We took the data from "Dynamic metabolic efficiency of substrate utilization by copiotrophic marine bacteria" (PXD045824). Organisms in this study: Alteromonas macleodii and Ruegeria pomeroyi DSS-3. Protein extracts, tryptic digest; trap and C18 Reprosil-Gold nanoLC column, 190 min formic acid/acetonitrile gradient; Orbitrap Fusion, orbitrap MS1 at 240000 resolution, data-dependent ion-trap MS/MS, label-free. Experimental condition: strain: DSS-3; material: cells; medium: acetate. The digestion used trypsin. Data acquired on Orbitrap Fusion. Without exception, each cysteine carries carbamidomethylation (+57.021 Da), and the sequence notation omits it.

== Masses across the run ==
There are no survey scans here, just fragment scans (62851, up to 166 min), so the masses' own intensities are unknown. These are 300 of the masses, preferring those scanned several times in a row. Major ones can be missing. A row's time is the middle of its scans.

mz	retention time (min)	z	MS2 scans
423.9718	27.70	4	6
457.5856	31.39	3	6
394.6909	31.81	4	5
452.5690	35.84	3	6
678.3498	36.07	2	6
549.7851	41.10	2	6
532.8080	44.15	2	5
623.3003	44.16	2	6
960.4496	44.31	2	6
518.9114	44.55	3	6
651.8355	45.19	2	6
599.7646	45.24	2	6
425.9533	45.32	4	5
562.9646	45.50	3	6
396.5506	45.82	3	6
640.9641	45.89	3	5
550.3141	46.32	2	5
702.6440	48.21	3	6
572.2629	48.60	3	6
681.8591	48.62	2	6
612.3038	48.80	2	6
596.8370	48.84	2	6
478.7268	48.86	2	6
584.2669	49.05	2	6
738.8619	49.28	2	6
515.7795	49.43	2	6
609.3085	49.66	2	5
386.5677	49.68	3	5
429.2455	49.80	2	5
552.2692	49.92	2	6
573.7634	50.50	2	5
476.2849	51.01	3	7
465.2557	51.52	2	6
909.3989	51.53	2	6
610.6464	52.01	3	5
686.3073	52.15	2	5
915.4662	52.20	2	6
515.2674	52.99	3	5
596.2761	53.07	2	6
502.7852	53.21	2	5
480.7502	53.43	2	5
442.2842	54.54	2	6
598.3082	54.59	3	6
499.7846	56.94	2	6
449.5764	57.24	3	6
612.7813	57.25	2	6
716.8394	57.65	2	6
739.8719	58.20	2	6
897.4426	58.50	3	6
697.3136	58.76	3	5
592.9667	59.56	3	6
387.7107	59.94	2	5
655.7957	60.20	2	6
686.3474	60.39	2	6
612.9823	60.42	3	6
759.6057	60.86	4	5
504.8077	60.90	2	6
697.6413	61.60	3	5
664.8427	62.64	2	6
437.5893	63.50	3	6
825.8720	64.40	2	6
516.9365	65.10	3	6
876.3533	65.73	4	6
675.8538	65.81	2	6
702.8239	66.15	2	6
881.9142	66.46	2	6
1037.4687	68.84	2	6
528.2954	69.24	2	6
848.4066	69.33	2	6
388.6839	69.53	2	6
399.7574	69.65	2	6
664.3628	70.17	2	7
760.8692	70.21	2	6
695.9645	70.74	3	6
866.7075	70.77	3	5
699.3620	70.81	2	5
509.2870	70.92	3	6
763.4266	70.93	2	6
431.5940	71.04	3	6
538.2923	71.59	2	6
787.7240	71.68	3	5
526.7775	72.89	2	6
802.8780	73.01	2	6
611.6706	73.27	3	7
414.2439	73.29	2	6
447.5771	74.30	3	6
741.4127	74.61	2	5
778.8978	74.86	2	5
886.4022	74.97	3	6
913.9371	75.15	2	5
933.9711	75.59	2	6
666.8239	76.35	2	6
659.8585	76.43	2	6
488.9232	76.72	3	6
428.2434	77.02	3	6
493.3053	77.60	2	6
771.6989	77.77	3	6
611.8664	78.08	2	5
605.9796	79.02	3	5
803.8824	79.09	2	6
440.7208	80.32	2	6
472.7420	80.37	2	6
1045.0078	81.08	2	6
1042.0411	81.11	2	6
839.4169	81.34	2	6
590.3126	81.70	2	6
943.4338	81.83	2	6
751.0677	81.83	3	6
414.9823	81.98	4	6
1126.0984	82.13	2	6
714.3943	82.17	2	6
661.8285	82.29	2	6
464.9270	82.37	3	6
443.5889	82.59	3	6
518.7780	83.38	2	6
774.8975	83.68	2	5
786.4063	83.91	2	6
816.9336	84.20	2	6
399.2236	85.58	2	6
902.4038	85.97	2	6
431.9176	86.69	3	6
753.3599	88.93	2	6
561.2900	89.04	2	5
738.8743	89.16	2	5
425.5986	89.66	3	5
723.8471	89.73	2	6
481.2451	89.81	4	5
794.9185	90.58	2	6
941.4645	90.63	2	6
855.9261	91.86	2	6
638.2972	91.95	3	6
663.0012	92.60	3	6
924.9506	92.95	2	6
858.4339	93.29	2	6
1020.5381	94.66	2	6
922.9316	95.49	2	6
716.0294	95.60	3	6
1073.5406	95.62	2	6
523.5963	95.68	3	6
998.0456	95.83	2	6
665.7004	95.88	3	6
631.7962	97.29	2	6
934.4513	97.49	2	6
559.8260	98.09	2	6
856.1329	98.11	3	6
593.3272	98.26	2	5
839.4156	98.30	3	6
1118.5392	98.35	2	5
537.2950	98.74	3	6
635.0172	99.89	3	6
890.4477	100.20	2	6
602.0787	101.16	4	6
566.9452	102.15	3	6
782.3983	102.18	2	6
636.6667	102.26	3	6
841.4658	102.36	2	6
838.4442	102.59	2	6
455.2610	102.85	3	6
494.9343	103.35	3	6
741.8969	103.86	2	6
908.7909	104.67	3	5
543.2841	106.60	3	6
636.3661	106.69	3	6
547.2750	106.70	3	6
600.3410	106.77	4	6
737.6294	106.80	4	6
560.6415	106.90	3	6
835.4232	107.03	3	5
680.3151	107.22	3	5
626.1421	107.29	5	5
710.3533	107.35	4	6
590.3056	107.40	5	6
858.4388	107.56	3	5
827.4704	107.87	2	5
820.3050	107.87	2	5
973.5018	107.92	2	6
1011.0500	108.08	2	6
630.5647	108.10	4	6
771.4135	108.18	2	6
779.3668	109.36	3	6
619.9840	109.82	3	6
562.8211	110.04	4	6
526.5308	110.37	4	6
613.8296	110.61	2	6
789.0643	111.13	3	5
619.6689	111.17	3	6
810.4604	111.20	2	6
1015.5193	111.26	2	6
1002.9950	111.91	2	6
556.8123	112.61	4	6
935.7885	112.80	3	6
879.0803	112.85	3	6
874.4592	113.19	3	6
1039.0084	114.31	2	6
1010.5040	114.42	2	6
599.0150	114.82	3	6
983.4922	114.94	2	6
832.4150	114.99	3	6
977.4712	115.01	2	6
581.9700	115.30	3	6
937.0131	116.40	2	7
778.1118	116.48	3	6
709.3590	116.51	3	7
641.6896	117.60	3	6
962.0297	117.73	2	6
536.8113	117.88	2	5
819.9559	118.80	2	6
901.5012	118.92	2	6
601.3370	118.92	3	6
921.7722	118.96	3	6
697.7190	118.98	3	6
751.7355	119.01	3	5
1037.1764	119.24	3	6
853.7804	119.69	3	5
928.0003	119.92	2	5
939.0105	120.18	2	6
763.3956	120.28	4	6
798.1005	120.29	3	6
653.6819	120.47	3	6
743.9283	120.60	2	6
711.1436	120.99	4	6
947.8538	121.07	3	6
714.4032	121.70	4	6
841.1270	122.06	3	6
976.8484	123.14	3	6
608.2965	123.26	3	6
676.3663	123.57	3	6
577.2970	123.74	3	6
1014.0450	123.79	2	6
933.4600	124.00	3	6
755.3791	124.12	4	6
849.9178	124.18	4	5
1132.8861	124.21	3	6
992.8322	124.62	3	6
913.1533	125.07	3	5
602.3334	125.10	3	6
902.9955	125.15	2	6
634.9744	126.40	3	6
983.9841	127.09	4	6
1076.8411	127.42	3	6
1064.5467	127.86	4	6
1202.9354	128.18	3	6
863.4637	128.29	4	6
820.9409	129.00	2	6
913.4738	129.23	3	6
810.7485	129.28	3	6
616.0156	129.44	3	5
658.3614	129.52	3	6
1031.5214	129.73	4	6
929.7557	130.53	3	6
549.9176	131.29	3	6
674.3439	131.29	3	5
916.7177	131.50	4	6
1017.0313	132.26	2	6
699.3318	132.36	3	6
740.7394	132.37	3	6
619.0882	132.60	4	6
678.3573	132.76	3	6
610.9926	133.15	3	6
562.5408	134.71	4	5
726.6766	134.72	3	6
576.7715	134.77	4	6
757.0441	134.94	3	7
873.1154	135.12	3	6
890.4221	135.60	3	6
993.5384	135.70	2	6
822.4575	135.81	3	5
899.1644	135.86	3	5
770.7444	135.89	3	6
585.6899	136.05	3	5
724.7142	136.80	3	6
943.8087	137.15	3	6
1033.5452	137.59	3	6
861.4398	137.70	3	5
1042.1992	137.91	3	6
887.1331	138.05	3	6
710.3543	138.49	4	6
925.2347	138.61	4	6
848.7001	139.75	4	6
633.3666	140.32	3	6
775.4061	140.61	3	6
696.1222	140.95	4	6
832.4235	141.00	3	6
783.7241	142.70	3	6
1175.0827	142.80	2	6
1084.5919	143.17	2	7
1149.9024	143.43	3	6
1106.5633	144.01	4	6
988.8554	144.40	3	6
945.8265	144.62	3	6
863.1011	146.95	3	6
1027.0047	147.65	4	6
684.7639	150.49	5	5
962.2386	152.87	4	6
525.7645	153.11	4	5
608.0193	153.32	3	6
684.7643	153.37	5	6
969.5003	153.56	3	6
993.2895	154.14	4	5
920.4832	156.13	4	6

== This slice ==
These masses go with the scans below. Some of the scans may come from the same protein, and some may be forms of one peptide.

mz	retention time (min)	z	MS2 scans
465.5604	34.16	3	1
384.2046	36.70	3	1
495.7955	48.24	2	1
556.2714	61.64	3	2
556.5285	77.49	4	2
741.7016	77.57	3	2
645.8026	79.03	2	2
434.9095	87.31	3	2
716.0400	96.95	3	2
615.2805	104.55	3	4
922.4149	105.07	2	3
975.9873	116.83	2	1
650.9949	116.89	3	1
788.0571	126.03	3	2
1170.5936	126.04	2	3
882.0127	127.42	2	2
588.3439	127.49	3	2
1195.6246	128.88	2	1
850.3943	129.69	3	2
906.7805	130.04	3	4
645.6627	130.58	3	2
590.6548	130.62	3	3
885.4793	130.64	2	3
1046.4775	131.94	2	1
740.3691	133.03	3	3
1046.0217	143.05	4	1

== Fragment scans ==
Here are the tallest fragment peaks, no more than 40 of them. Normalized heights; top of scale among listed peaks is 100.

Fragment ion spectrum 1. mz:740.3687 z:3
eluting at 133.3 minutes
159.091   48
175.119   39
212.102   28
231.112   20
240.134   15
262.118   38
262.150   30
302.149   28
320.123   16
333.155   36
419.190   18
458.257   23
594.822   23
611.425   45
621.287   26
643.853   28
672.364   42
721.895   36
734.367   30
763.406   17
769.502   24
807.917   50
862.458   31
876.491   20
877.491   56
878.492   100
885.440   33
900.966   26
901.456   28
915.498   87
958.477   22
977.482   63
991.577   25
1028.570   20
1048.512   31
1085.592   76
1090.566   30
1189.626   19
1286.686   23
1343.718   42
Rank 1: VGFDWGDVGPVLDKITEESR (99%)
Marked peaks: 159.091: Imm-W, 175.119: y_1, 262.150: y_2, 320.123: internal GFD, 419.190: b_4, 458.257: internal DKIT, 621.287: y_5, 643.853: y_11++, 672.364: y_12++, 721.895: y_13++, 734.367: y_6, 807.917: y_15++, 862.458: y_7, 900.966: y_16++, 958.477: y_17++, 977.482: y_8, 1090.566: y_9, 1189.626: y_10, 1286.686: y_11, 1343.718: y_12
Apparently also in the isolation window: FNAVMAGLAASVGGSDSAPLLLR (3+, m/z 739.73): 262.118: b_2, 333.155: b_3, 611.425: y_5, 1028.570: y_10, 1085.592: y_11

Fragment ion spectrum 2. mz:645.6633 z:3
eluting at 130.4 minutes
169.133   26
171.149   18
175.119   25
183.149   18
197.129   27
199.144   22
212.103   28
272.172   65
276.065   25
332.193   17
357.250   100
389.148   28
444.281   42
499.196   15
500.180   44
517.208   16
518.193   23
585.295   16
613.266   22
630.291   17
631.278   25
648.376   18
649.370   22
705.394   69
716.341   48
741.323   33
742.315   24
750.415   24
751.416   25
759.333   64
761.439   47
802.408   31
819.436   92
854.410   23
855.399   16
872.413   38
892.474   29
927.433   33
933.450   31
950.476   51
Rank 1: QICDLELLMNGGFSPLK (99%)
Marked peaks: 276.065: internal CD, 357.250: y_3, 389.148: internal ICD, 444.281: y_4, 499.196: b_4-H2O, 500.180: b_4-NH3, 517.208: b_4, 518.193: internal CDLE, 613.266: b_5-NH3, 630.291: b_5, 648.376: y_6, 705.394: y_7, 741.323: b_6-H2O, 742.315: b_6-NH3, 759.333: b_6, 802.408: y_8-NH3, 819.436: y_8, 854.410: b_7-H2O, 855.399: b_7-NH3, 872.413: b_7, 933.450: y_9-NH3, 950.476: y_9

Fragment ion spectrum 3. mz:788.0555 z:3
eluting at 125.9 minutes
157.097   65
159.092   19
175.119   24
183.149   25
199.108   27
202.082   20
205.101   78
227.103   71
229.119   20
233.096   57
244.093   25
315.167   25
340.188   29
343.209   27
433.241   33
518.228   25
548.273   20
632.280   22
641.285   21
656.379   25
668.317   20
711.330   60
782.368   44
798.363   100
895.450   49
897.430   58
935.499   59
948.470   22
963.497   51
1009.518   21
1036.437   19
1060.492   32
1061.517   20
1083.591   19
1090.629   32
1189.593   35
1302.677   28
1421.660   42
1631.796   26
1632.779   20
Rank 1: TMLSNLAPIPELYVSYDSAQK with a sodium ion in place of a proton (+21.982 Da) (unlocalised) (90%)
Marked peaks: 202.082: internal SN, 205.101: a_2, 233.096: b_2, 315.167: internal LSN, 433.241: y_4, 548.273: y_5, 711.330: y_6, 798.363: y_7, 897.430: y_8, 1060.492: y_9, 1189.593: b_11, 1302.677: b_12, 1421.660: y_12, 1631.796: y_14

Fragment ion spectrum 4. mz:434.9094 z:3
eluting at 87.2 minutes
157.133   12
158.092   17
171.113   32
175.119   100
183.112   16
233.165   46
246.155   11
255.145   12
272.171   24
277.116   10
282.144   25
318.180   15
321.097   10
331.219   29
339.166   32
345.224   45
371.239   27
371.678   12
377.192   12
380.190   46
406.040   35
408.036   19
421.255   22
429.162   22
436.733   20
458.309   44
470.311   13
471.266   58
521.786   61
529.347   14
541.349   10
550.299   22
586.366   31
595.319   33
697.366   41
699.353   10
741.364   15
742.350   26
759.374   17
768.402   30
Rank 1: LFGLLPSEDRR (99%)
Marked peaks: 158.092: y_1-NH3, 171.113: internal GL, 175.119: y_1, 233.165: a_2, 318.180: b_3, 331.219: y_2, 371.678: y_6-NH3++, 380.190: y_6++, 429.162: internal PSED, 436.733: y_7++, 521.786: y_9++, 595.319: y_10++, 741.364: y_6-H2O, 742.350: y_6-NH3, 759.374: y_6

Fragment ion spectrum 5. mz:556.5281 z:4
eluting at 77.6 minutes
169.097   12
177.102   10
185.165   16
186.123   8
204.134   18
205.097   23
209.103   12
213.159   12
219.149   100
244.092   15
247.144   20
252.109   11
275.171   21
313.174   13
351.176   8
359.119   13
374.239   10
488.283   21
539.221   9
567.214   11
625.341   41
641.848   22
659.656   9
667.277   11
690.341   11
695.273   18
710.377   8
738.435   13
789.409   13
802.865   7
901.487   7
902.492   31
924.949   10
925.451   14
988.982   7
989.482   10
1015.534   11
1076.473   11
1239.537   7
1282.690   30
Rank 1: VFGADDQAHPAVNYLHNVAGK (99%)
Marked peaks: 169.097: internal PA, 177.102: internal FG-CO, 186.123: y_2-H2O, 204.134: y_2, 205.097: internal FG, 209.103: internal AH, 219.149: a_2, 244.092: internal DQ, 247.144: b_2, 252.109: internal HN, 275.171: y_3, 313.174: y_6++, 351.176: internal HNV, 359.119: internal DDQ, 374.239: y_4, 488.283: y_5, 625.341: y_6, 641.848: y_12++, 659.656: y_19+++, 710.377: y_13++, 901.487: y_8, 924.949: y_17++, 925.451: y_17++ isotope, 988.982: y_19++, 989.482: y_19++ isotope, 1015.534: y_9, 1282.690: y_12

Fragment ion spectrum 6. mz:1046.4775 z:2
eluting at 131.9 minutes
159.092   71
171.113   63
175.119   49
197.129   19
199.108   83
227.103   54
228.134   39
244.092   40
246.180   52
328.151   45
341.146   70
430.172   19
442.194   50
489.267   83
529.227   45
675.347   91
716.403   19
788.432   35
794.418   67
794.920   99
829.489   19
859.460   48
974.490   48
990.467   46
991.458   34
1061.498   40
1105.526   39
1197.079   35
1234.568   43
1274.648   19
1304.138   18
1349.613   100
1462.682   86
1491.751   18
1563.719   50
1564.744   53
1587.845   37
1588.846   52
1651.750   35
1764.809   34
Rank 1: TPENSTLDEMDALWNEVK (99%)
Marked peaks: 159.092: Imm-W, 171.113: a_2, 199.108: b_2, 227.103: internal PE, 244.092: internal EN, 246.180: y_2, 328.151: b_3, 341.146: internal PEN, 430.172: internal WNE, 442.194: b_4, 489.267: y_4, 529.227: b_5, 675.347: y_5, 788.432: y_6, 859.460: y_7, 974.490: y_8, 1105.526: y_9, 1234.568: y_10, 1349.613: y_11, 1462.682: y_12, 1563.719: y_13, 1764.809: y_15

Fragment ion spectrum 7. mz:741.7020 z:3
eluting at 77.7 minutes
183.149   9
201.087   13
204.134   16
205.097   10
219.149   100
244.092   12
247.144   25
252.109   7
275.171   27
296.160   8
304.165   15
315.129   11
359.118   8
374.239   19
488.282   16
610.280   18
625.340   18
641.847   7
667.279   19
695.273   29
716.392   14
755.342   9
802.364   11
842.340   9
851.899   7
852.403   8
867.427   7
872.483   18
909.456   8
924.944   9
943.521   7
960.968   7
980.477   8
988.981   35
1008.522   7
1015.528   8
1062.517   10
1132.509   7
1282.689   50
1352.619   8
The same neutral mass as scan 5, at another charge and at about the same time. Recurring here: scan 5's y_4, y_5, y_6, y_9, y_12, y_12++, y_17++ and y_19++.
Rank 1: VFGADDQAHPAVNYLHNVAGK (99%)
Marked peaks: 204.134: y_2, 205.097: internal FG, 219.149: a_2, 244.092: internal DQ, 247.144: b_2, 252.109: internal HN, 275.171: y_3, 304.165: b_3, 315.129: internal DQA, 359.118: internal DDQ, 374.239: y_4, 488.282: y_5, 625.340: y_6, 641.847: y_12++, 924.944: y_17++, 988.981: y_19++, 1015.528: y_9, 1062.517: y_20++, 1282.689: y_12

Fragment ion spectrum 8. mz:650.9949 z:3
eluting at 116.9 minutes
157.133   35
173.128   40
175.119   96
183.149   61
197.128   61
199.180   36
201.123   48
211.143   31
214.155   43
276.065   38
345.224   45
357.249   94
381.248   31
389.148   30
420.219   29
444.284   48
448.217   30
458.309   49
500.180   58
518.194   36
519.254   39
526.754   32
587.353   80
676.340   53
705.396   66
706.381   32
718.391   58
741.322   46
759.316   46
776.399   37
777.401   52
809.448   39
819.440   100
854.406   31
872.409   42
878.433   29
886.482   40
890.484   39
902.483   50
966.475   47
Relative to scan 2, this peptide measures about 15.99 Da heavier. The peaks in common include scan 2's y_3, y_4, y_7 and y_8. Shifted by that mass: scan 2's y_9 to 966.475.
Rank 1: QICDLELLM[+15.9949]NGGFSPLK (90%)
Marked peaks: 214.155: a_2, 357.249: y_3, 389.148: internal ICD, 444.284: y_4, 500.180: b_4-NH3, 518.194: internal CDLE, 705.396: y_7, 741.322: b_6-H2O, 819.440: y_8, 854.406: b_7-H2O, 966.475: y_9

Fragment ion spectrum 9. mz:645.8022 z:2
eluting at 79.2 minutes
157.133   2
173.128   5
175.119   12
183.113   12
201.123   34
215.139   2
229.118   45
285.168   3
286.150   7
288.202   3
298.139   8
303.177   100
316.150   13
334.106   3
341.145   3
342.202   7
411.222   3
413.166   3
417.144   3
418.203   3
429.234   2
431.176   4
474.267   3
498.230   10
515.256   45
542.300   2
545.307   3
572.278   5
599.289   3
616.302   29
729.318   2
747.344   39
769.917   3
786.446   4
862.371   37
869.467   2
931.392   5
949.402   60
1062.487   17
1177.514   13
Rank 1: no reliable match

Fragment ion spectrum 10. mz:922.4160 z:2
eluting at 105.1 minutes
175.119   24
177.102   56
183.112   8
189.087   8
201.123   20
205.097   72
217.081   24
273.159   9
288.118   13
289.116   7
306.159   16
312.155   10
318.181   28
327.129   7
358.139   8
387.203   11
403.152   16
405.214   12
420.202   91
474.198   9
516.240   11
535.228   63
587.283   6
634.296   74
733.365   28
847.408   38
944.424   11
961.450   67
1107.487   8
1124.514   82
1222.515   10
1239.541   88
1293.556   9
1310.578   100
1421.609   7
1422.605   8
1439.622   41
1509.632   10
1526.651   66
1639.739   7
Rank 1: GFLSEADYNNVVDNMR (99%)
Marked peaks: 175.119: y_1, 177.102: a_2, 183.112: internal LS-H2O, 189.087: internal SE-CO, 201.123: internal LS, 205.097: b_2, 217.081: internal SE, 288.118: internal SEA, 306.159: y_2, 318.181: b_3, 387.203: b_4-H2O, 405.214: b_4, 420.202: y_3, 516.240: b_5-H2O, 535.228: y_4, 587.283: b_6-H2O, 634.296: y_5, 733.365: y_6, 847.408: y_7, 944.424: y_8-NH3, 961.450: y_8, 1107.487: y_9-NH3, 1124.514: y_9, 1222.515: y_10-NH3, 1239.541: y_10, 1293.556: y_11-NH3, 1310.578: y_11, 1421.609: y_12-H2O, 1422.605: y_12-NH3, 1439.622: y_12, 1509.632: y_13-NH3, 1526.651: y_13, 1639.739: y_14

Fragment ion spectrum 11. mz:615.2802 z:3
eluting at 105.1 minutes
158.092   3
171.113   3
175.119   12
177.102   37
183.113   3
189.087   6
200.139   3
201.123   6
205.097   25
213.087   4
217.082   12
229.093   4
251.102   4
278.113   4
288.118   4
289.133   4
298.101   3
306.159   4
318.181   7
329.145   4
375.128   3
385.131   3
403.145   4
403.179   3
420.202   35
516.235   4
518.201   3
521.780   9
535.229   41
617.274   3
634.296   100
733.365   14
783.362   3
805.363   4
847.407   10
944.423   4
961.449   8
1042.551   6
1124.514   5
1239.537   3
Same neutral mass as scan 10, in a different charge state and at about the same time. Shared peaks include scan 10's y_3, y_4, y_5, y_6, y_7, y_8, y_9 and y_10.
Rank 1: GFLSEADYNNVVDNMR (99%)
Marked peaks: 158.092: y_1-NH3, 175.119: y_1, 177.102: a_2, 183.113: internal LS-H2O, 189.087: internal SE-CO, 201.123: internal LS, 205.097: b_2, 217.082: internal SE, 229.093: internal NN, 278.113: internal YN, 288.118: internal SEA, 289.133: y_2-NH3, 306.159: y_2, 318.181: b_3, 329.145: internal VDN, 403.145: internal SEAD, 403.179: y_3-NH3, 420.202: y_3, 518.201: y_4-NH3, 535.229: y_4, 617.274: y_5-NH3, 634.296: y_5, 733.365: y_6, 847.407: y_7, 944.423: y_8-NH3, 961.449: y_8, 1124.514: y_9, 1239.537: y_10

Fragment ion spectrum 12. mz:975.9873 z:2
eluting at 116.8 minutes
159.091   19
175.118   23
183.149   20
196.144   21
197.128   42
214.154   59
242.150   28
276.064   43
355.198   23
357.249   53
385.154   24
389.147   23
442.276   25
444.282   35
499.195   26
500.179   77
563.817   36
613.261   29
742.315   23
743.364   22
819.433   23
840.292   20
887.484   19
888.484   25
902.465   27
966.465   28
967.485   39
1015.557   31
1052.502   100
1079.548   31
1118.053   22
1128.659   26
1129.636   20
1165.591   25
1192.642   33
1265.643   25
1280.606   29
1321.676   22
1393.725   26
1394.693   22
Same neutral mass as scan 8, in a different charge state and at about the same time. Shared peaks include scan 8's y_3, y_4, y_8 and y_9.
Rank 1: QICDLELLM[+15.9949]NGGFSPLK (99%)
Marked peaks: 214.154: a_2, 242.150: b_2, 276.064: internal CD, 357.249: y_3, 385.154: b_3-NH3, 389.147: internal ICD, 444.282: y_4, 499.195: b_4-H2O, 500.179: b_4-NH3, 613.261: b_5-NH3, 742.315: b_6-NH3, 819.433: y_8, 902.465: y_9-CH4SO, 966.465: y_9, 967.485: precursor-NH3++, 1015.557: y_10-CH4SO, 1079.548: y_10, 1192.642: y_11, 1321.676: y_12

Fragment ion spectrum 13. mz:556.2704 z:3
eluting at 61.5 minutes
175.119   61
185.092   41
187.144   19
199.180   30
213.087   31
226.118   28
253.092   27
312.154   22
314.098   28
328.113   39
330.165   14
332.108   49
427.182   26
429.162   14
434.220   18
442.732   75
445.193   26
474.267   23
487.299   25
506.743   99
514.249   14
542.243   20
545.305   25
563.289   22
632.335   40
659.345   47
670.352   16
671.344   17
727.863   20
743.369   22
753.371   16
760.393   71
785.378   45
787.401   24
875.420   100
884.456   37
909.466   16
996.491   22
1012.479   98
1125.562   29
Rank 1: PDDTLIHDQSAGIER (99%)
Marked peaks: 175.119: y_1, 185.092: a_2, 213.087: b_2, 253.092: internal HD, 312.154: internal DTL-H2O, 314.098: internal DDT-H2O, 328.113: b_3, 330.165: internal DTL, 332.108: internal DDT, 429.162: b_4, 445.193: internal DDTL, 474.267: y_4, 506.743: y_9++, 514.249: a_5, 542.243: b_5, 545.305: y_5, 563.289: y_10++, 632.335: y_6, 670.352: y_12++, 727.863: y_13++, 743.369: y_7-NH3, 760.393: y_7, 785.378: y_14++, 875.420: y_8, 1012.479: y_9, 1125.562: y_10

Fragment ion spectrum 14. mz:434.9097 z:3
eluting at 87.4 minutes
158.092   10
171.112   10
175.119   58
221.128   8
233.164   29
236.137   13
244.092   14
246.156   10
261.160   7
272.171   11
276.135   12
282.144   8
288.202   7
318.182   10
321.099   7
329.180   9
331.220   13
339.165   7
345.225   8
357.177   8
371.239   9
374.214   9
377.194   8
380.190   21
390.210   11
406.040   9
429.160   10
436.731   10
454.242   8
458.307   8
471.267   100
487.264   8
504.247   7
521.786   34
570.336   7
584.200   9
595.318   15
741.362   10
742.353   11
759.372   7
Same precursor as scan 4 and at about the same time. The peaks in common include scan 4's b_3, y_1, y_2, y_6, y_6++, y_7++, y_9++ and y_10++.
Rank 1: LFGLLPSEDRR (99%)
Marked peaks: 158.092: y_1-NH3, 171.112: internal GL, 175.119: y_1, 233.164: a_2, 261.160: b_2, 318.182: b_3, 331.220: y_2, 380.190: y_6++, 429.160: internal PSED, 436.731: y_7++, 521.786: y_9++, 595.318: y_10++, 741.362: y_6-H2O, 742.353: y_6-NH3, 759.372: y_6

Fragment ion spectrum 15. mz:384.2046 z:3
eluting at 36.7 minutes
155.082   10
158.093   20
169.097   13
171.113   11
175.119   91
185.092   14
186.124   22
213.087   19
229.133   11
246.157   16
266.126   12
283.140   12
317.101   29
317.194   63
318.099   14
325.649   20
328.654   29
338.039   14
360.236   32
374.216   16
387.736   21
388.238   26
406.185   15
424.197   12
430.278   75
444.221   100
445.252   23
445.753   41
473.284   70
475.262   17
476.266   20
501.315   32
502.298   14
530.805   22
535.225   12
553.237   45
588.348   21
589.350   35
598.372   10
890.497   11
Rank 1: AGHSAEPALAAR (99%)
Marked peaks: 158.093: y_1-NH3, 169.097: internal PA, 175.119: y_1, 229.133: y_2-NH3, 246.157: y_2, 266.126: b_3, 317.194: y_3, 325.649: b_7++, 406.185: b_5-H2O, 424.197: b_5, 430.278: y_4, 444.221: b_10-H2O++, 501.315: y_5, 535.225: b_6-H2O, 553.237: b_6, 598.372: y_6

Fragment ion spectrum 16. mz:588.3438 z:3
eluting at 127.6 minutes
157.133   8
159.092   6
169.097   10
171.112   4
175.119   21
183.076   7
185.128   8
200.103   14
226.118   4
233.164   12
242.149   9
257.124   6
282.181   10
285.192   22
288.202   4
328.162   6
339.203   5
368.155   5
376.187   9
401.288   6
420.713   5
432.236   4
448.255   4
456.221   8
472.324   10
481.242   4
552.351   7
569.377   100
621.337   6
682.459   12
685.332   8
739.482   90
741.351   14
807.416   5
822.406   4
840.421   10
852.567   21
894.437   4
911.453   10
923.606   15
Rank 1: AQQGALDGVALGLPALLR (99%)
Marked peaks: 157.133: internal AL-CO, 169.097: internal PA, 171.112: internal VA, 175.119: y_1, 183.076: b_2-NH3, 185.128: internal AL, 200.103: b_2, 242.149: internal GAL, 257.124: internal QQ, 282.181: internal LPA, 285.192: y_5++, 288.202: y_2, 328.162: b_3, 339.203: internal GLPA, 368.155: b_4-NH3, 401.288: y_3, 456.221: b_5, 472.324: y_4, 552.351: y_5-NH3, 569.377: y_5, 682.459: y_6, 739.482: y_7, 741.351: b_8, 822.406: b_9-H2O, 840.421: b_9, 852.567: y_8, 894.437: b_10-NH3, 911.453: b_10, 923.606: y_9

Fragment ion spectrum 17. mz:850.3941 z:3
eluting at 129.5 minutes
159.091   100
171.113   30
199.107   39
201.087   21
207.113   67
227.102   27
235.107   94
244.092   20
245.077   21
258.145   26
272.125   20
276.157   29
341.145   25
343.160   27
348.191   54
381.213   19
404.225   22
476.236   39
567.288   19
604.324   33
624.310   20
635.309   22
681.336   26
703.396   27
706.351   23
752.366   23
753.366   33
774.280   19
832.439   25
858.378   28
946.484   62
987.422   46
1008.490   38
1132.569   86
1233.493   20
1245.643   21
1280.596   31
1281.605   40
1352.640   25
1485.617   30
Compared with scan 6, this peptide measures about 457.22 Da heavier. The peaks in common include that scan's b_2. Shifted by that mass: that scan's y_2 to 703.396 (y_6 here), y_4 to 946.484 (y_8 here), y_5 to 1132.569 (y_9 here), y_6 to 1245.643 (y_10 here).
Rank 1: TPENSTLDEMDALWNEVKAEEK (99%)
Marked peaks: 159.091: Imm-W, 171.113: a_2, 199.107: b_2, 201.087: internal AE, 227.102: internal PE, 244.092: internal EN, 245.077: internal DE, 258.145: y_2-H2O, 276.157: y_2, 341.145: internal PEN, 343.160: internal NEV, 476.236: y_4, 604.324: y_5, 703.396: y_6, 832.439: y_7, 858.378: b_8, 946.484: y_8, 987.422: b_9, 1132.569: y_9, 1233.493: b_11, 1245.643: y_10

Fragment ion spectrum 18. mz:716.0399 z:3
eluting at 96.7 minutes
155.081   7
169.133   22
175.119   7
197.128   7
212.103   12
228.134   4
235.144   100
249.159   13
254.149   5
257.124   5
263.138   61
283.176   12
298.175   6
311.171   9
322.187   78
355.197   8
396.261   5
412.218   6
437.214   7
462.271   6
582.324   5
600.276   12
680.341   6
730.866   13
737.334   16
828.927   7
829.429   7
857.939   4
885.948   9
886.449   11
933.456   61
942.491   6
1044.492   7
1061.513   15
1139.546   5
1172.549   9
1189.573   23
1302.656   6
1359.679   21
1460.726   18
Rank 1: VYLGGPVTGIQQPVHYDFR (99%)
Marked peaks: 155.081: internal GP, 169.133: internal PV-CO, 175.119: y_1, 197.128: internal PV, 212.103: internal GGP, 228.134: internal LGG, 235.144: a_2, 254.149: internal GPV, 257.124: internal QQ, 263.138: b_2, 298.175: internal PVT, 311.171: internal GGPV, 322.187: y_2, 355.197: internal GPVT, 437.214: y_3, 600.276: y_4, 680.341: y_11++, 730.866: y_12++, 737.334: y_5, 828.927: y_14++, 829.429: y_14++ isotope, 885.948: y_16++, 886.449: y_16++ isotope, 933.456: y_7, 942.491: y_17++, 1044.492: y_8-NH3, 1061.513: y_8, 1172.549: y_9-NH3, 1189.573: y_9, 1302.656: y_10, 1359.679: y_11, 1460.726: y_12

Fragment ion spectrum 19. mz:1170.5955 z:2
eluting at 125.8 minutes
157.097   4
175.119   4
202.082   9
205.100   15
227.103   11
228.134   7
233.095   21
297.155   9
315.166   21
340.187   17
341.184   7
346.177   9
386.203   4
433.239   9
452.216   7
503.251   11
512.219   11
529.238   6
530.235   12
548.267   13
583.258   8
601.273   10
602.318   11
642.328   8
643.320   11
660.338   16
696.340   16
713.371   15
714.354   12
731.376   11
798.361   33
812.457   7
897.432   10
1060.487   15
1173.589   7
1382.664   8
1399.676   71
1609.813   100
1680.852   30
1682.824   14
Against scan 3, this peptide measures about 21.97 Da lighter. Recurring here: that scan's b_2, y_4, y_5, y_7, y_8 and y_9. Moved by the same mass: scan 3's y_12 to 1399.676, y_14 to 1609.813.
Rank 1: TMLSNLAPIPELYVSYDSAQK (99%)
Marked peaks: 202.082: internal SN, 205.100: a_2, 227.103: internal PE, 228.134: internal NL, 233.095: b_2, 297.155: internal LSN-H2O, 315.166: internal LSN, 340.187: internal IPE, 346.177: b_3, 386.203: internal SNLA, 433.239: y_4, 503.251: internal PELY, 529.238: b_5-H2O, 548.267: y_5, 602.318: internal PELYV, 642.328: b_6-H2O, 643.320: b_6-NH3, 660.338: b_6, 713.371: b_7-H2O, 714.354: b_7-NH3, 731.376: b_7, 798.361: y_7, 897.432: y_8, 1060.487: y_9, 1173.589: y_10, 1399.676: y_12, 1609.813: y_14, 1680.852: y_15

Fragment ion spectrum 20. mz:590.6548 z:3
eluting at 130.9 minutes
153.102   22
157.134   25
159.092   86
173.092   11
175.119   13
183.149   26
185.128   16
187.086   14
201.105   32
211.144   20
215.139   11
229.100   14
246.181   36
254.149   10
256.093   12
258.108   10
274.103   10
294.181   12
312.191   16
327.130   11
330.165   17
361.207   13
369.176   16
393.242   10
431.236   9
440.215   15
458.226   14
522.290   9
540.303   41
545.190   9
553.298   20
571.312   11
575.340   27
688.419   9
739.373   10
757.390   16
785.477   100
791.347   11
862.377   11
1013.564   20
Rank 1: LADGTLWPMPITLDVK (99%)
Marked peaks: 157.134: a_2, 159.092: Imm-W, 183.149: internal PI-CO, 185.128: b_2, 201.105: internal PM-CO, 211.144: internal PI, 215.139: internal TL, 229.100: internal PM, 246.181: y_2, 256.093: internal DGT-H2O, 274.103: internal DGT, 294.181: internal PIT-H2O, 312.191: internal PIT, 330.165: internal TLD, 361.207: y_3, 393.242: y_7++, 440.215: b_5-H2O, 458.226: b_5, 540.303: internal PITLD, 553.298: b_6-H2O, 571.312: b_6, 575.340: y_5, 688.419: y_6, 739.373: b_7-H2O, 757.390: b_7, 785.477: y_7, 1013.564: y_9

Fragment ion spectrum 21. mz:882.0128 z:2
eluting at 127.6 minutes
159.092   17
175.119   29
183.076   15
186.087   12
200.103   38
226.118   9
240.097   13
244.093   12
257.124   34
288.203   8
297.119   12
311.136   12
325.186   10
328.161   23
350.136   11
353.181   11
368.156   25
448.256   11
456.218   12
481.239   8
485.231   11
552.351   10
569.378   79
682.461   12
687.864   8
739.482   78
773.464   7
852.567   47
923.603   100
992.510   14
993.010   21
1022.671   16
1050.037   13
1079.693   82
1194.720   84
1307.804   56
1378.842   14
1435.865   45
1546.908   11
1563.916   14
Same neutral mass as scan 16, at another charge and at about the same time. Shared peaks include scan 16's b_5, y_1, y_2, y_5, y_6, y_7, y_8 and y_9.
Rank 1: AQQGALDGVALGLPALLR (99%)
Marked peaks: 175.119: y_1, 183.076: b_2-NH3, 186.087: internal QG, 200.103: b_2, 257.124: internal QQ, 288.203: y_2, 311.136: b_3-NH3, 328.161: b_3, 368.156: b_4-NH3, 456.218: b_5, 552.351: y_5-NH3, 569.378: y_5, 682.461: y_6, 739.482: y_7, 773.464: y_16-H2O++, 852.567: y_8, 923.603: y_9, 1022.671: y_10, 1079.693: y_11, 1194.720: y_12, 1307.804: y_13, 1378.842: y_14, 1435.865: y_15, 1546.908: y_16-NH3, 1563.916: y_16

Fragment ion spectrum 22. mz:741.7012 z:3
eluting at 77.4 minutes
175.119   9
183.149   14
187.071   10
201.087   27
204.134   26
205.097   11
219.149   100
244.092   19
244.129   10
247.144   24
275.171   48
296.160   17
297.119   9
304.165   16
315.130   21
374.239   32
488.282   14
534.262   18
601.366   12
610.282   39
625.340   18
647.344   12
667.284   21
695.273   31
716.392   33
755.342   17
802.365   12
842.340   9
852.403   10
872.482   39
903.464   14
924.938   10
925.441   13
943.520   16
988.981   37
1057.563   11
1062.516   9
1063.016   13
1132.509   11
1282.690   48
Same neutral mass as scan 5, in a different charge state and at about the same time. Recurring here: scan 5's b_2, y_2, y_3, y_4, y_5, y_6, y_12 and y_19++.
Rank 1: VFGADDQAHPAVNYLHNVAGK (99%)
Marked peaks: 187.071: internal AD, 204.134: y_2, 205.097: internal FG, 219.149: a_2, 244.092: internal DQ, 247.144: b_2, 275.171: y_3, 304.165: b_3, 315.130: internal DQA, 374.239: y_4, 488.282: y_5, 625.340: y_6, 925.441: b_17++, 988.981: y_19++, 1062.516: y_20++, 1063.016: y_20++ isotope, 1282.690: y_12

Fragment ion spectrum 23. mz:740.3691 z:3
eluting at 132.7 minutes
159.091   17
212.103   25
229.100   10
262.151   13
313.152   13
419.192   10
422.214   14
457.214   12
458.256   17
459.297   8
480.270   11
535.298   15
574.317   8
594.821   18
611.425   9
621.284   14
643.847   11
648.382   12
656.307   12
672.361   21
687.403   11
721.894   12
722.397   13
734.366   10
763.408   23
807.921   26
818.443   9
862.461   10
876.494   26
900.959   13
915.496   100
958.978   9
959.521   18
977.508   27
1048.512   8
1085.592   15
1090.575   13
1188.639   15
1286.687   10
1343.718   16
Same precursor as scan 1. Recurring here: scan 1's y_9, y_11, y_11++, y_12, y_12++, y_13++, y_15++ and y_16++.
Rank 1: VGFDWGDVGPVLDKITEESR (99%)
Marked peaks: 159.091: Imm-W, 262.151: y_2, 419.192: b_4, 621.284: y_5, 643.847: y_11++, 672.361: y_12++, 721.894: y_13++, 722.397: y_13++ isotope, 734.366: y_6, 807.921: y_15++, 862.461: y_7, 900.959: y_16++, 1090.575: y_9, 1286.687: y_11, 1343.718: y_12
Apparently also in the isolation window: NGIHILDLTQTVPMLDQALK (3+, m/z 740.74): 422.214: b_4, 535.298: b_5, 574.317: y_5, 648.382: b_6, 687.403: y_6, 763.408: b_7, 818.443: y_7, 876.494: b_8, 915.496: y_8

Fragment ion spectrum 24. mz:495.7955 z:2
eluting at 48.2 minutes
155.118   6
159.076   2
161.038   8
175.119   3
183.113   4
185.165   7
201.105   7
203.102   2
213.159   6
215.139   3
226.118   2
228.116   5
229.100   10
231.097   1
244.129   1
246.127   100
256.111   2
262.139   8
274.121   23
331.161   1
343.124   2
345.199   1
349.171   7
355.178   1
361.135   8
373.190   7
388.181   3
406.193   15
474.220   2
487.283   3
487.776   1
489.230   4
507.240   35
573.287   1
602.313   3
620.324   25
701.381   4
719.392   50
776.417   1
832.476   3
Rank 1: no peptide assigned
Several fragments fit a peptide of similar m/z: CIVITGSDK (2+, m/z 496.76): 262.139: y_2, 274.121: b_2, 349.171: y_3, 373.190: b_3, 406.193: y_4, 507.240: y_5, 620.324: y_6, 719.392: y_7, 832.476: y_8

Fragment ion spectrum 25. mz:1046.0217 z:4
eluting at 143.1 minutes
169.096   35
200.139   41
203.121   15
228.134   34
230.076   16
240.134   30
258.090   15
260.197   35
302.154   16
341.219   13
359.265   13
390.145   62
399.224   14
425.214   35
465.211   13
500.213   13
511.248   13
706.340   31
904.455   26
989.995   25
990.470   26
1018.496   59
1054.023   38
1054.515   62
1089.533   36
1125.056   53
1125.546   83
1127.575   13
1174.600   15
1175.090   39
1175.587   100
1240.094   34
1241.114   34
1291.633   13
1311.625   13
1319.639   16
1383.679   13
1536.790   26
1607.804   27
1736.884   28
Rank 1: not identified

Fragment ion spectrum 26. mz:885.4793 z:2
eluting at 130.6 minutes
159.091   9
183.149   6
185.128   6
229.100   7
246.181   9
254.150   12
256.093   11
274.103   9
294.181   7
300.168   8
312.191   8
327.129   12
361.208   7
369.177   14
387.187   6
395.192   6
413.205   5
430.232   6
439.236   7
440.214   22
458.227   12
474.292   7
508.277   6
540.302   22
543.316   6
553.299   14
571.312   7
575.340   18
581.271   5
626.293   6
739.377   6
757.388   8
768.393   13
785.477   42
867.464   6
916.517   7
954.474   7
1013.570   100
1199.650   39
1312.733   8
The same neutral mass as scan 20, at another charge and at about the same time. Recurring here: scan 20's b_5, b_6, b_7, y_2, y_3, y_5, y_7 and y_9.
Rank 1: LADGTLWPMPITLDVK (99%)
Marked peaks: 159.091: Imm-W, 185.128: b_2, 229.100: internal PM, 246.181: y_2, 256.093: internal DGT-H2O, 274.103: internal DGT, 294.181: internal PIT-H2O, 312.191: internal PIT, 361.208: y_3, 387.187: internal DGTL, 430.232: a_5, 439.236: internal PMPI, 440.214: b_5-H2O, 458.227: b_5, 474.292: y_4, 540.302: internal PITLD, 543.316: a_6, 553.299: b_6-H2O, 571.312: b_6, 575.340: y_5, 739.377: b_7-H2O, 757.388: b_7, 785.477: y_7, 916.517: y_8, 1013.570: y_9, 1199.650: y_10, 1312.733: y_11

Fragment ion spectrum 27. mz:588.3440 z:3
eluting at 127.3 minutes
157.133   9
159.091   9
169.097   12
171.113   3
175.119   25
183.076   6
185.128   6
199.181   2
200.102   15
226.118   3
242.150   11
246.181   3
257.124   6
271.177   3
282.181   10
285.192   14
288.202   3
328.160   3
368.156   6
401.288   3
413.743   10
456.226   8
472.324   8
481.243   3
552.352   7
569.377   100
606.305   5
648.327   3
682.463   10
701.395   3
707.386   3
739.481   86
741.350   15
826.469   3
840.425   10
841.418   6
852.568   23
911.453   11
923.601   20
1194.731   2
The same precursor as scan 16 and at about the same time. Recurring here: scan 16's y_3, y_4, y_5, y_5++, y_6, y_7, y_8 and y_9.
Rank 1: AQQGALDGVALGLPALLR (99%)
Marked peaks: 157.133: internal AL-CO, 169.097: internal PA, 171.113: internal VA, 175.119: y_1, 183.076: b_2-NH3, 185.128: internal AL, 200.102: b_2, 242.150: internal GAL, 257.124: internal QQ, 271.177: y_2-NH3, 282.181: internal LPA, 285.192: y_5++, 288.202: y_2, 328.160: b_3, 368.156: b_4-NH3, 401.288: y_3, 456.226: b_5, 472.324: y_4, 552.352: y_5-NH3, 569.377: y_5, 682.463: y_6, 739.481: y_7, 741.350: b_8, 840.425: b_9, 852.568: y_8, 911.453: b_10, 923.601: y_9, 1194.731: y_12

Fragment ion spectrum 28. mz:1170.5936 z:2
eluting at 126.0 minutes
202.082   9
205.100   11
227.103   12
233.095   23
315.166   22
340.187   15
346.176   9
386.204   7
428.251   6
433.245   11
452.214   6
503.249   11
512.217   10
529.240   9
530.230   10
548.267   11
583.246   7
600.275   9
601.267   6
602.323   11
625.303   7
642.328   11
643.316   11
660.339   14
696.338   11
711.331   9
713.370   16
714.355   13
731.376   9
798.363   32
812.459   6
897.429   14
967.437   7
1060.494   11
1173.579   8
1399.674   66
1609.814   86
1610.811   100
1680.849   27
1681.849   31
The same precursor as scan 19 and at about the same time. The peaks in common include scan 19's y_5, y_7, y_8, y_9, y_10, y_12, y_14 and y_15.
Rank 1: TMLSNLAPIPELYVSYDSAQK (99%)
Marked peaks: 202.082: internal SN, 205.100: a_2, 227.103: internal PE, 233.095: b_2, 315.166: internal LSN, 340.187: internal IPE, 346.176: b_3, 386.204: internal SNLA, 428.251: internal LSNL, 433.245: y_4, 503.249: internal PELY, 529.240: b_5-H2O, 530.230: b_5-NH3, 548.267: y_5, 602.323: internal PELYV, 642.328: b_6-H2O, 643.316: b_6-NH3, 660.339: b_6, 711.331: y_6, 713.370: b_7-H2O, 714.355: b_7-NH3, 731.376: b_7, 798.363: y_7, 897.429: y_8, 1060.494: y_9, 1173.579: y_10, 1399.674: y_12, 1609.814: y_14, 1610.811: y_14 isotope, 1680.849: y_15, 1681.849: y_15 isotope

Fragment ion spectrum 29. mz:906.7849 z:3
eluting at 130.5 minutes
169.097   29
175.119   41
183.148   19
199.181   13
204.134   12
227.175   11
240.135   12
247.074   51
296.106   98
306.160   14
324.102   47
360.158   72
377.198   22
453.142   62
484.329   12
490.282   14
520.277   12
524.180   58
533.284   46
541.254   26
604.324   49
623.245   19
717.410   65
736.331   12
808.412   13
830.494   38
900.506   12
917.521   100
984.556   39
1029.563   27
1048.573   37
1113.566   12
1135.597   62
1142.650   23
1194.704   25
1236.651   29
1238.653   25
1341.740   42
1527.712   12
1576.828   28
Rank 1: CYEAVLDKYPAATTSMSLLNLAMR (99%)
Marked peaks: 169.097: internal PA, 175.119: y_1, 199.181: internal LL-CO, 227.175: internal LL, 240.135: internal PAA, 296.106: a_2, 306.160: y_2, 324.102: b_2, 377.198: y_3, 453.142: b_3, 490.282: y_4, 520.277: internal LDKY, 524.180: b_4, 604.324: y_5, 623.245: b_5, 717.410: y_6, 736.331: b_6, 830.494: y_7, 900.506: y_8-NH3, 917.521: y_8, 1048.573: y_9, 1135.597: y_10, 1236.651: y_11, 1576.828: y_15
Apparently also in the isolation window: MDLIAQLEAEQIAALGK (2+, m/z 907.49): 204.134: y_2, 247.074: b_2, 360.158: b_3, 1029.563: y_10, 1142.650: y_11, 1341.740: y_13

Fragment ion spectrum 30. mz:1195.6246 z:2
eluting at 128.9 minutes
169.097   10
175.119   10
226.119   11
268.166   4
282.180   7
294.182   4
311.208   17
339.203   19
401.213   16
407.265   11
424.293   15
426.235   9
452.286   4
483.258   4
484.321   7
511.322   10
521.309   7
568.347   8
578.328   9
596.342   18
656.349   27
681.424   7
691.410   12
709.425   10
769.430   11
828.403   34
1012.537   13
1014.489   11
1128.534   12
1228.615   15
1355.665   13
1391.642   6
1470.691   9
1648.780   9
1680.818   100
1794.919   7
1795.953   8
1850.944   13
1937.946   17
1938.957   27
Rank 1: none found

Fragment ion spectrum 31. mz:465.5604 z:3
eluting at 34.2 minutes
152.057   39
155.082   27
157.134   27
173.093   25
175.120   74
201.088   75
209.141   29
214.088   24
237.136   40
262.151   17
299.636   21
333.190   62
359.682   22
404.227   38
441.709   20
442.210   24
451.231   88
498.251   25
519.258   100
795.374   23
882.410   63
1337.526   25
Rank 1: unknown

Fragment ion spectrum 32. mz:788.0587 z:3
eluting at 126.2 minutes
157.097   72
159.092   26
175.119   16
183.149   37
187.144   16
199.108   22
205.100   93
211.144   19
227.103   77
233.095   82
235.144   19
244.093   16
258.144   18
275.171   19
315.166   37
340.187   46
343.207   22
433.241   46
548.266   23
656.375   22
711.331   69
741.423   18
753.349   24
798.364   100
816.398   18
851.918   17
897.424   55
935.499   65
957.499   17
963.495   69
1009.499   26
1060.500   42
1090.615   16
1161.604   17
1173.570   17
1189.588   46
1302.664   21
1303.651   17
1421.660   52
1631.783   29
Same precursor as scan 3 and at about the same time. Recurring here: that scan's y_4, y_5, y_6, y_7, y_8, y_9, y_12 and y_14.
Rank 1: TMLSNLAPIPELYVSYDSAQK with a sodium ion in place of a proton (+21.982 Da); the site is not settled (90%)
Marked peaks: 183.149: internal PI-CO, 205.100: a_2, 211.144: internal PI, 233.095: b_2, 258.144: y_2-NH3, 275.171: y_2, 315.166: internal LSN, 433.241: y_4, 548.266: y_5, 711.331: y_6, 798.364: y_7, 816.398: y_14++, 851.918: y_15++, 897.424: y_8, 1060.500: y_9, 1173.570: y_10, 1189.588: b_11, 1302.664: b_12, 1421.660: y_12, 1631.783: y_14

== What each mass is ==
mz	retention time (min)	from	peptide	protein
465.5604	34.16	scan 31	unknown	-
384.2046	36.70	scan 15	AGHSAEPALAAR	Transcriptional regulator, AraC family (Q5LTL5)
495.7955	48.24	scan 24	unknown	-
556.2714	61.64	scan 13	PDDTLIHDQSAGIER	Nucleoside triphosphate pyrophosphohydrolase (Q5LQL9)
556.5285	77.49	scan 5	VFGADDQAHPAVNYLHNVAGK	sat
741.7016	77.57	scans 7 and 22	VFGADDQAHPAVNYLHNVAGK	sat
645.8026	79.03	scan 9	unknown	-
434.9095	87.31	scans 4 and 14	LFGLLPSEDRR	Transcriptional regulator, AraC family (Q5LTL5)
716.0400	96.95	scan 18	VYLGGPVTGIQQPVHYDFR	sat
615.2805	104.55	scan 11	GFLSEADYNNVVDNMR	sat
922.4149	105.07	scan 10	GFLSEADYNNVVDNMR	sat
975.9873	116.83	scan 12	QICDLELLM[+15.9949]NGGFSPLK	sat
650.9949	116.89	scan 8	QICDLELLM[+15.9949]NGGFSPLK	sat
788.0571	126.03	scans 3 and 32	TMLSNLAPIPELYVSYDSAQK plus a sodium ion in place of a proton (+21.982 Da), site not determined	sat
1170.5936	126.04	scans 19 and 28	TMLSNLAPIPELYVSYDSAQK	sat
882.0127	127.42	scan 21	AQQGALDGVALGLPALLR	Nucleoside triphosphate pyrophosphohydrolase (Q5LQL9)
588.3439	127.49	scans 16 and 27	AQQGALDGVALGLPALLR	Nucleoside triphosphate pyrophosphohydrolase (Q5LQL9)
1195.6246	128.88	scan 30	unknown	-
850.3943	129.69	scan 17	TPENSTLDEMDALWNEVKAEEK	Nucleoside triphosphate pyrophosphohydrolase (Q5LQL9)
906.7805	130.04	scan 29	CYEAVLDKYPAATTSMSLLNLAMR	sat
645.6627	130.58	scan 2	QICDLELLMNGGFSPLK	sat
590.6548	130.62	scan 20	LADGTLWPMPITLDVK	sat
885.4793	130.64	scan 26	LADGTLWPMPITLDVK	sat
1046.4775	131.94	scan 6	TPENSTLDEMDALWNEVK	Nucleoside triphosphate pyrophosphohydrolase (Q5LQL9)
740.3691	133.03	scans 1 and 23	VGFDWGDVGPVLDKITEESR	Nucleoside triphosphate pyrophosphohydrolase (Q5LQL9)
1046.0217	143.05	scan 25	unknown	-

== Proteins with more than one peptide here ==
- Scans 1, 6, 13, 16, 17, 21, 23 and 27: 5 peptides of Nucleoside triphosphate pyrophosphohydrolase (SPO2469, Q5LQL9). These scans cover residues 2-16, 138-155, 166-185 and 249-270 of its 273 residues.
- Scans 2, 3, 5, 7, 8, 10, 11, 12, 18, 19, 20, 22, 26, 28, 29 and 32: 7 peptides of Adenylyl-sulfate kinase (sat, Q5LV02). These scans cover residues 2-22, 39-87, 130-169 and 240-263 of its 569 residues.
- Scans 4, 14 and 15: 2 peptides of Transcriptional regulator, AraC family (SPO1399, Q5LTL5). These scans cover residues 85-96 and 305-315 of its 323 residues.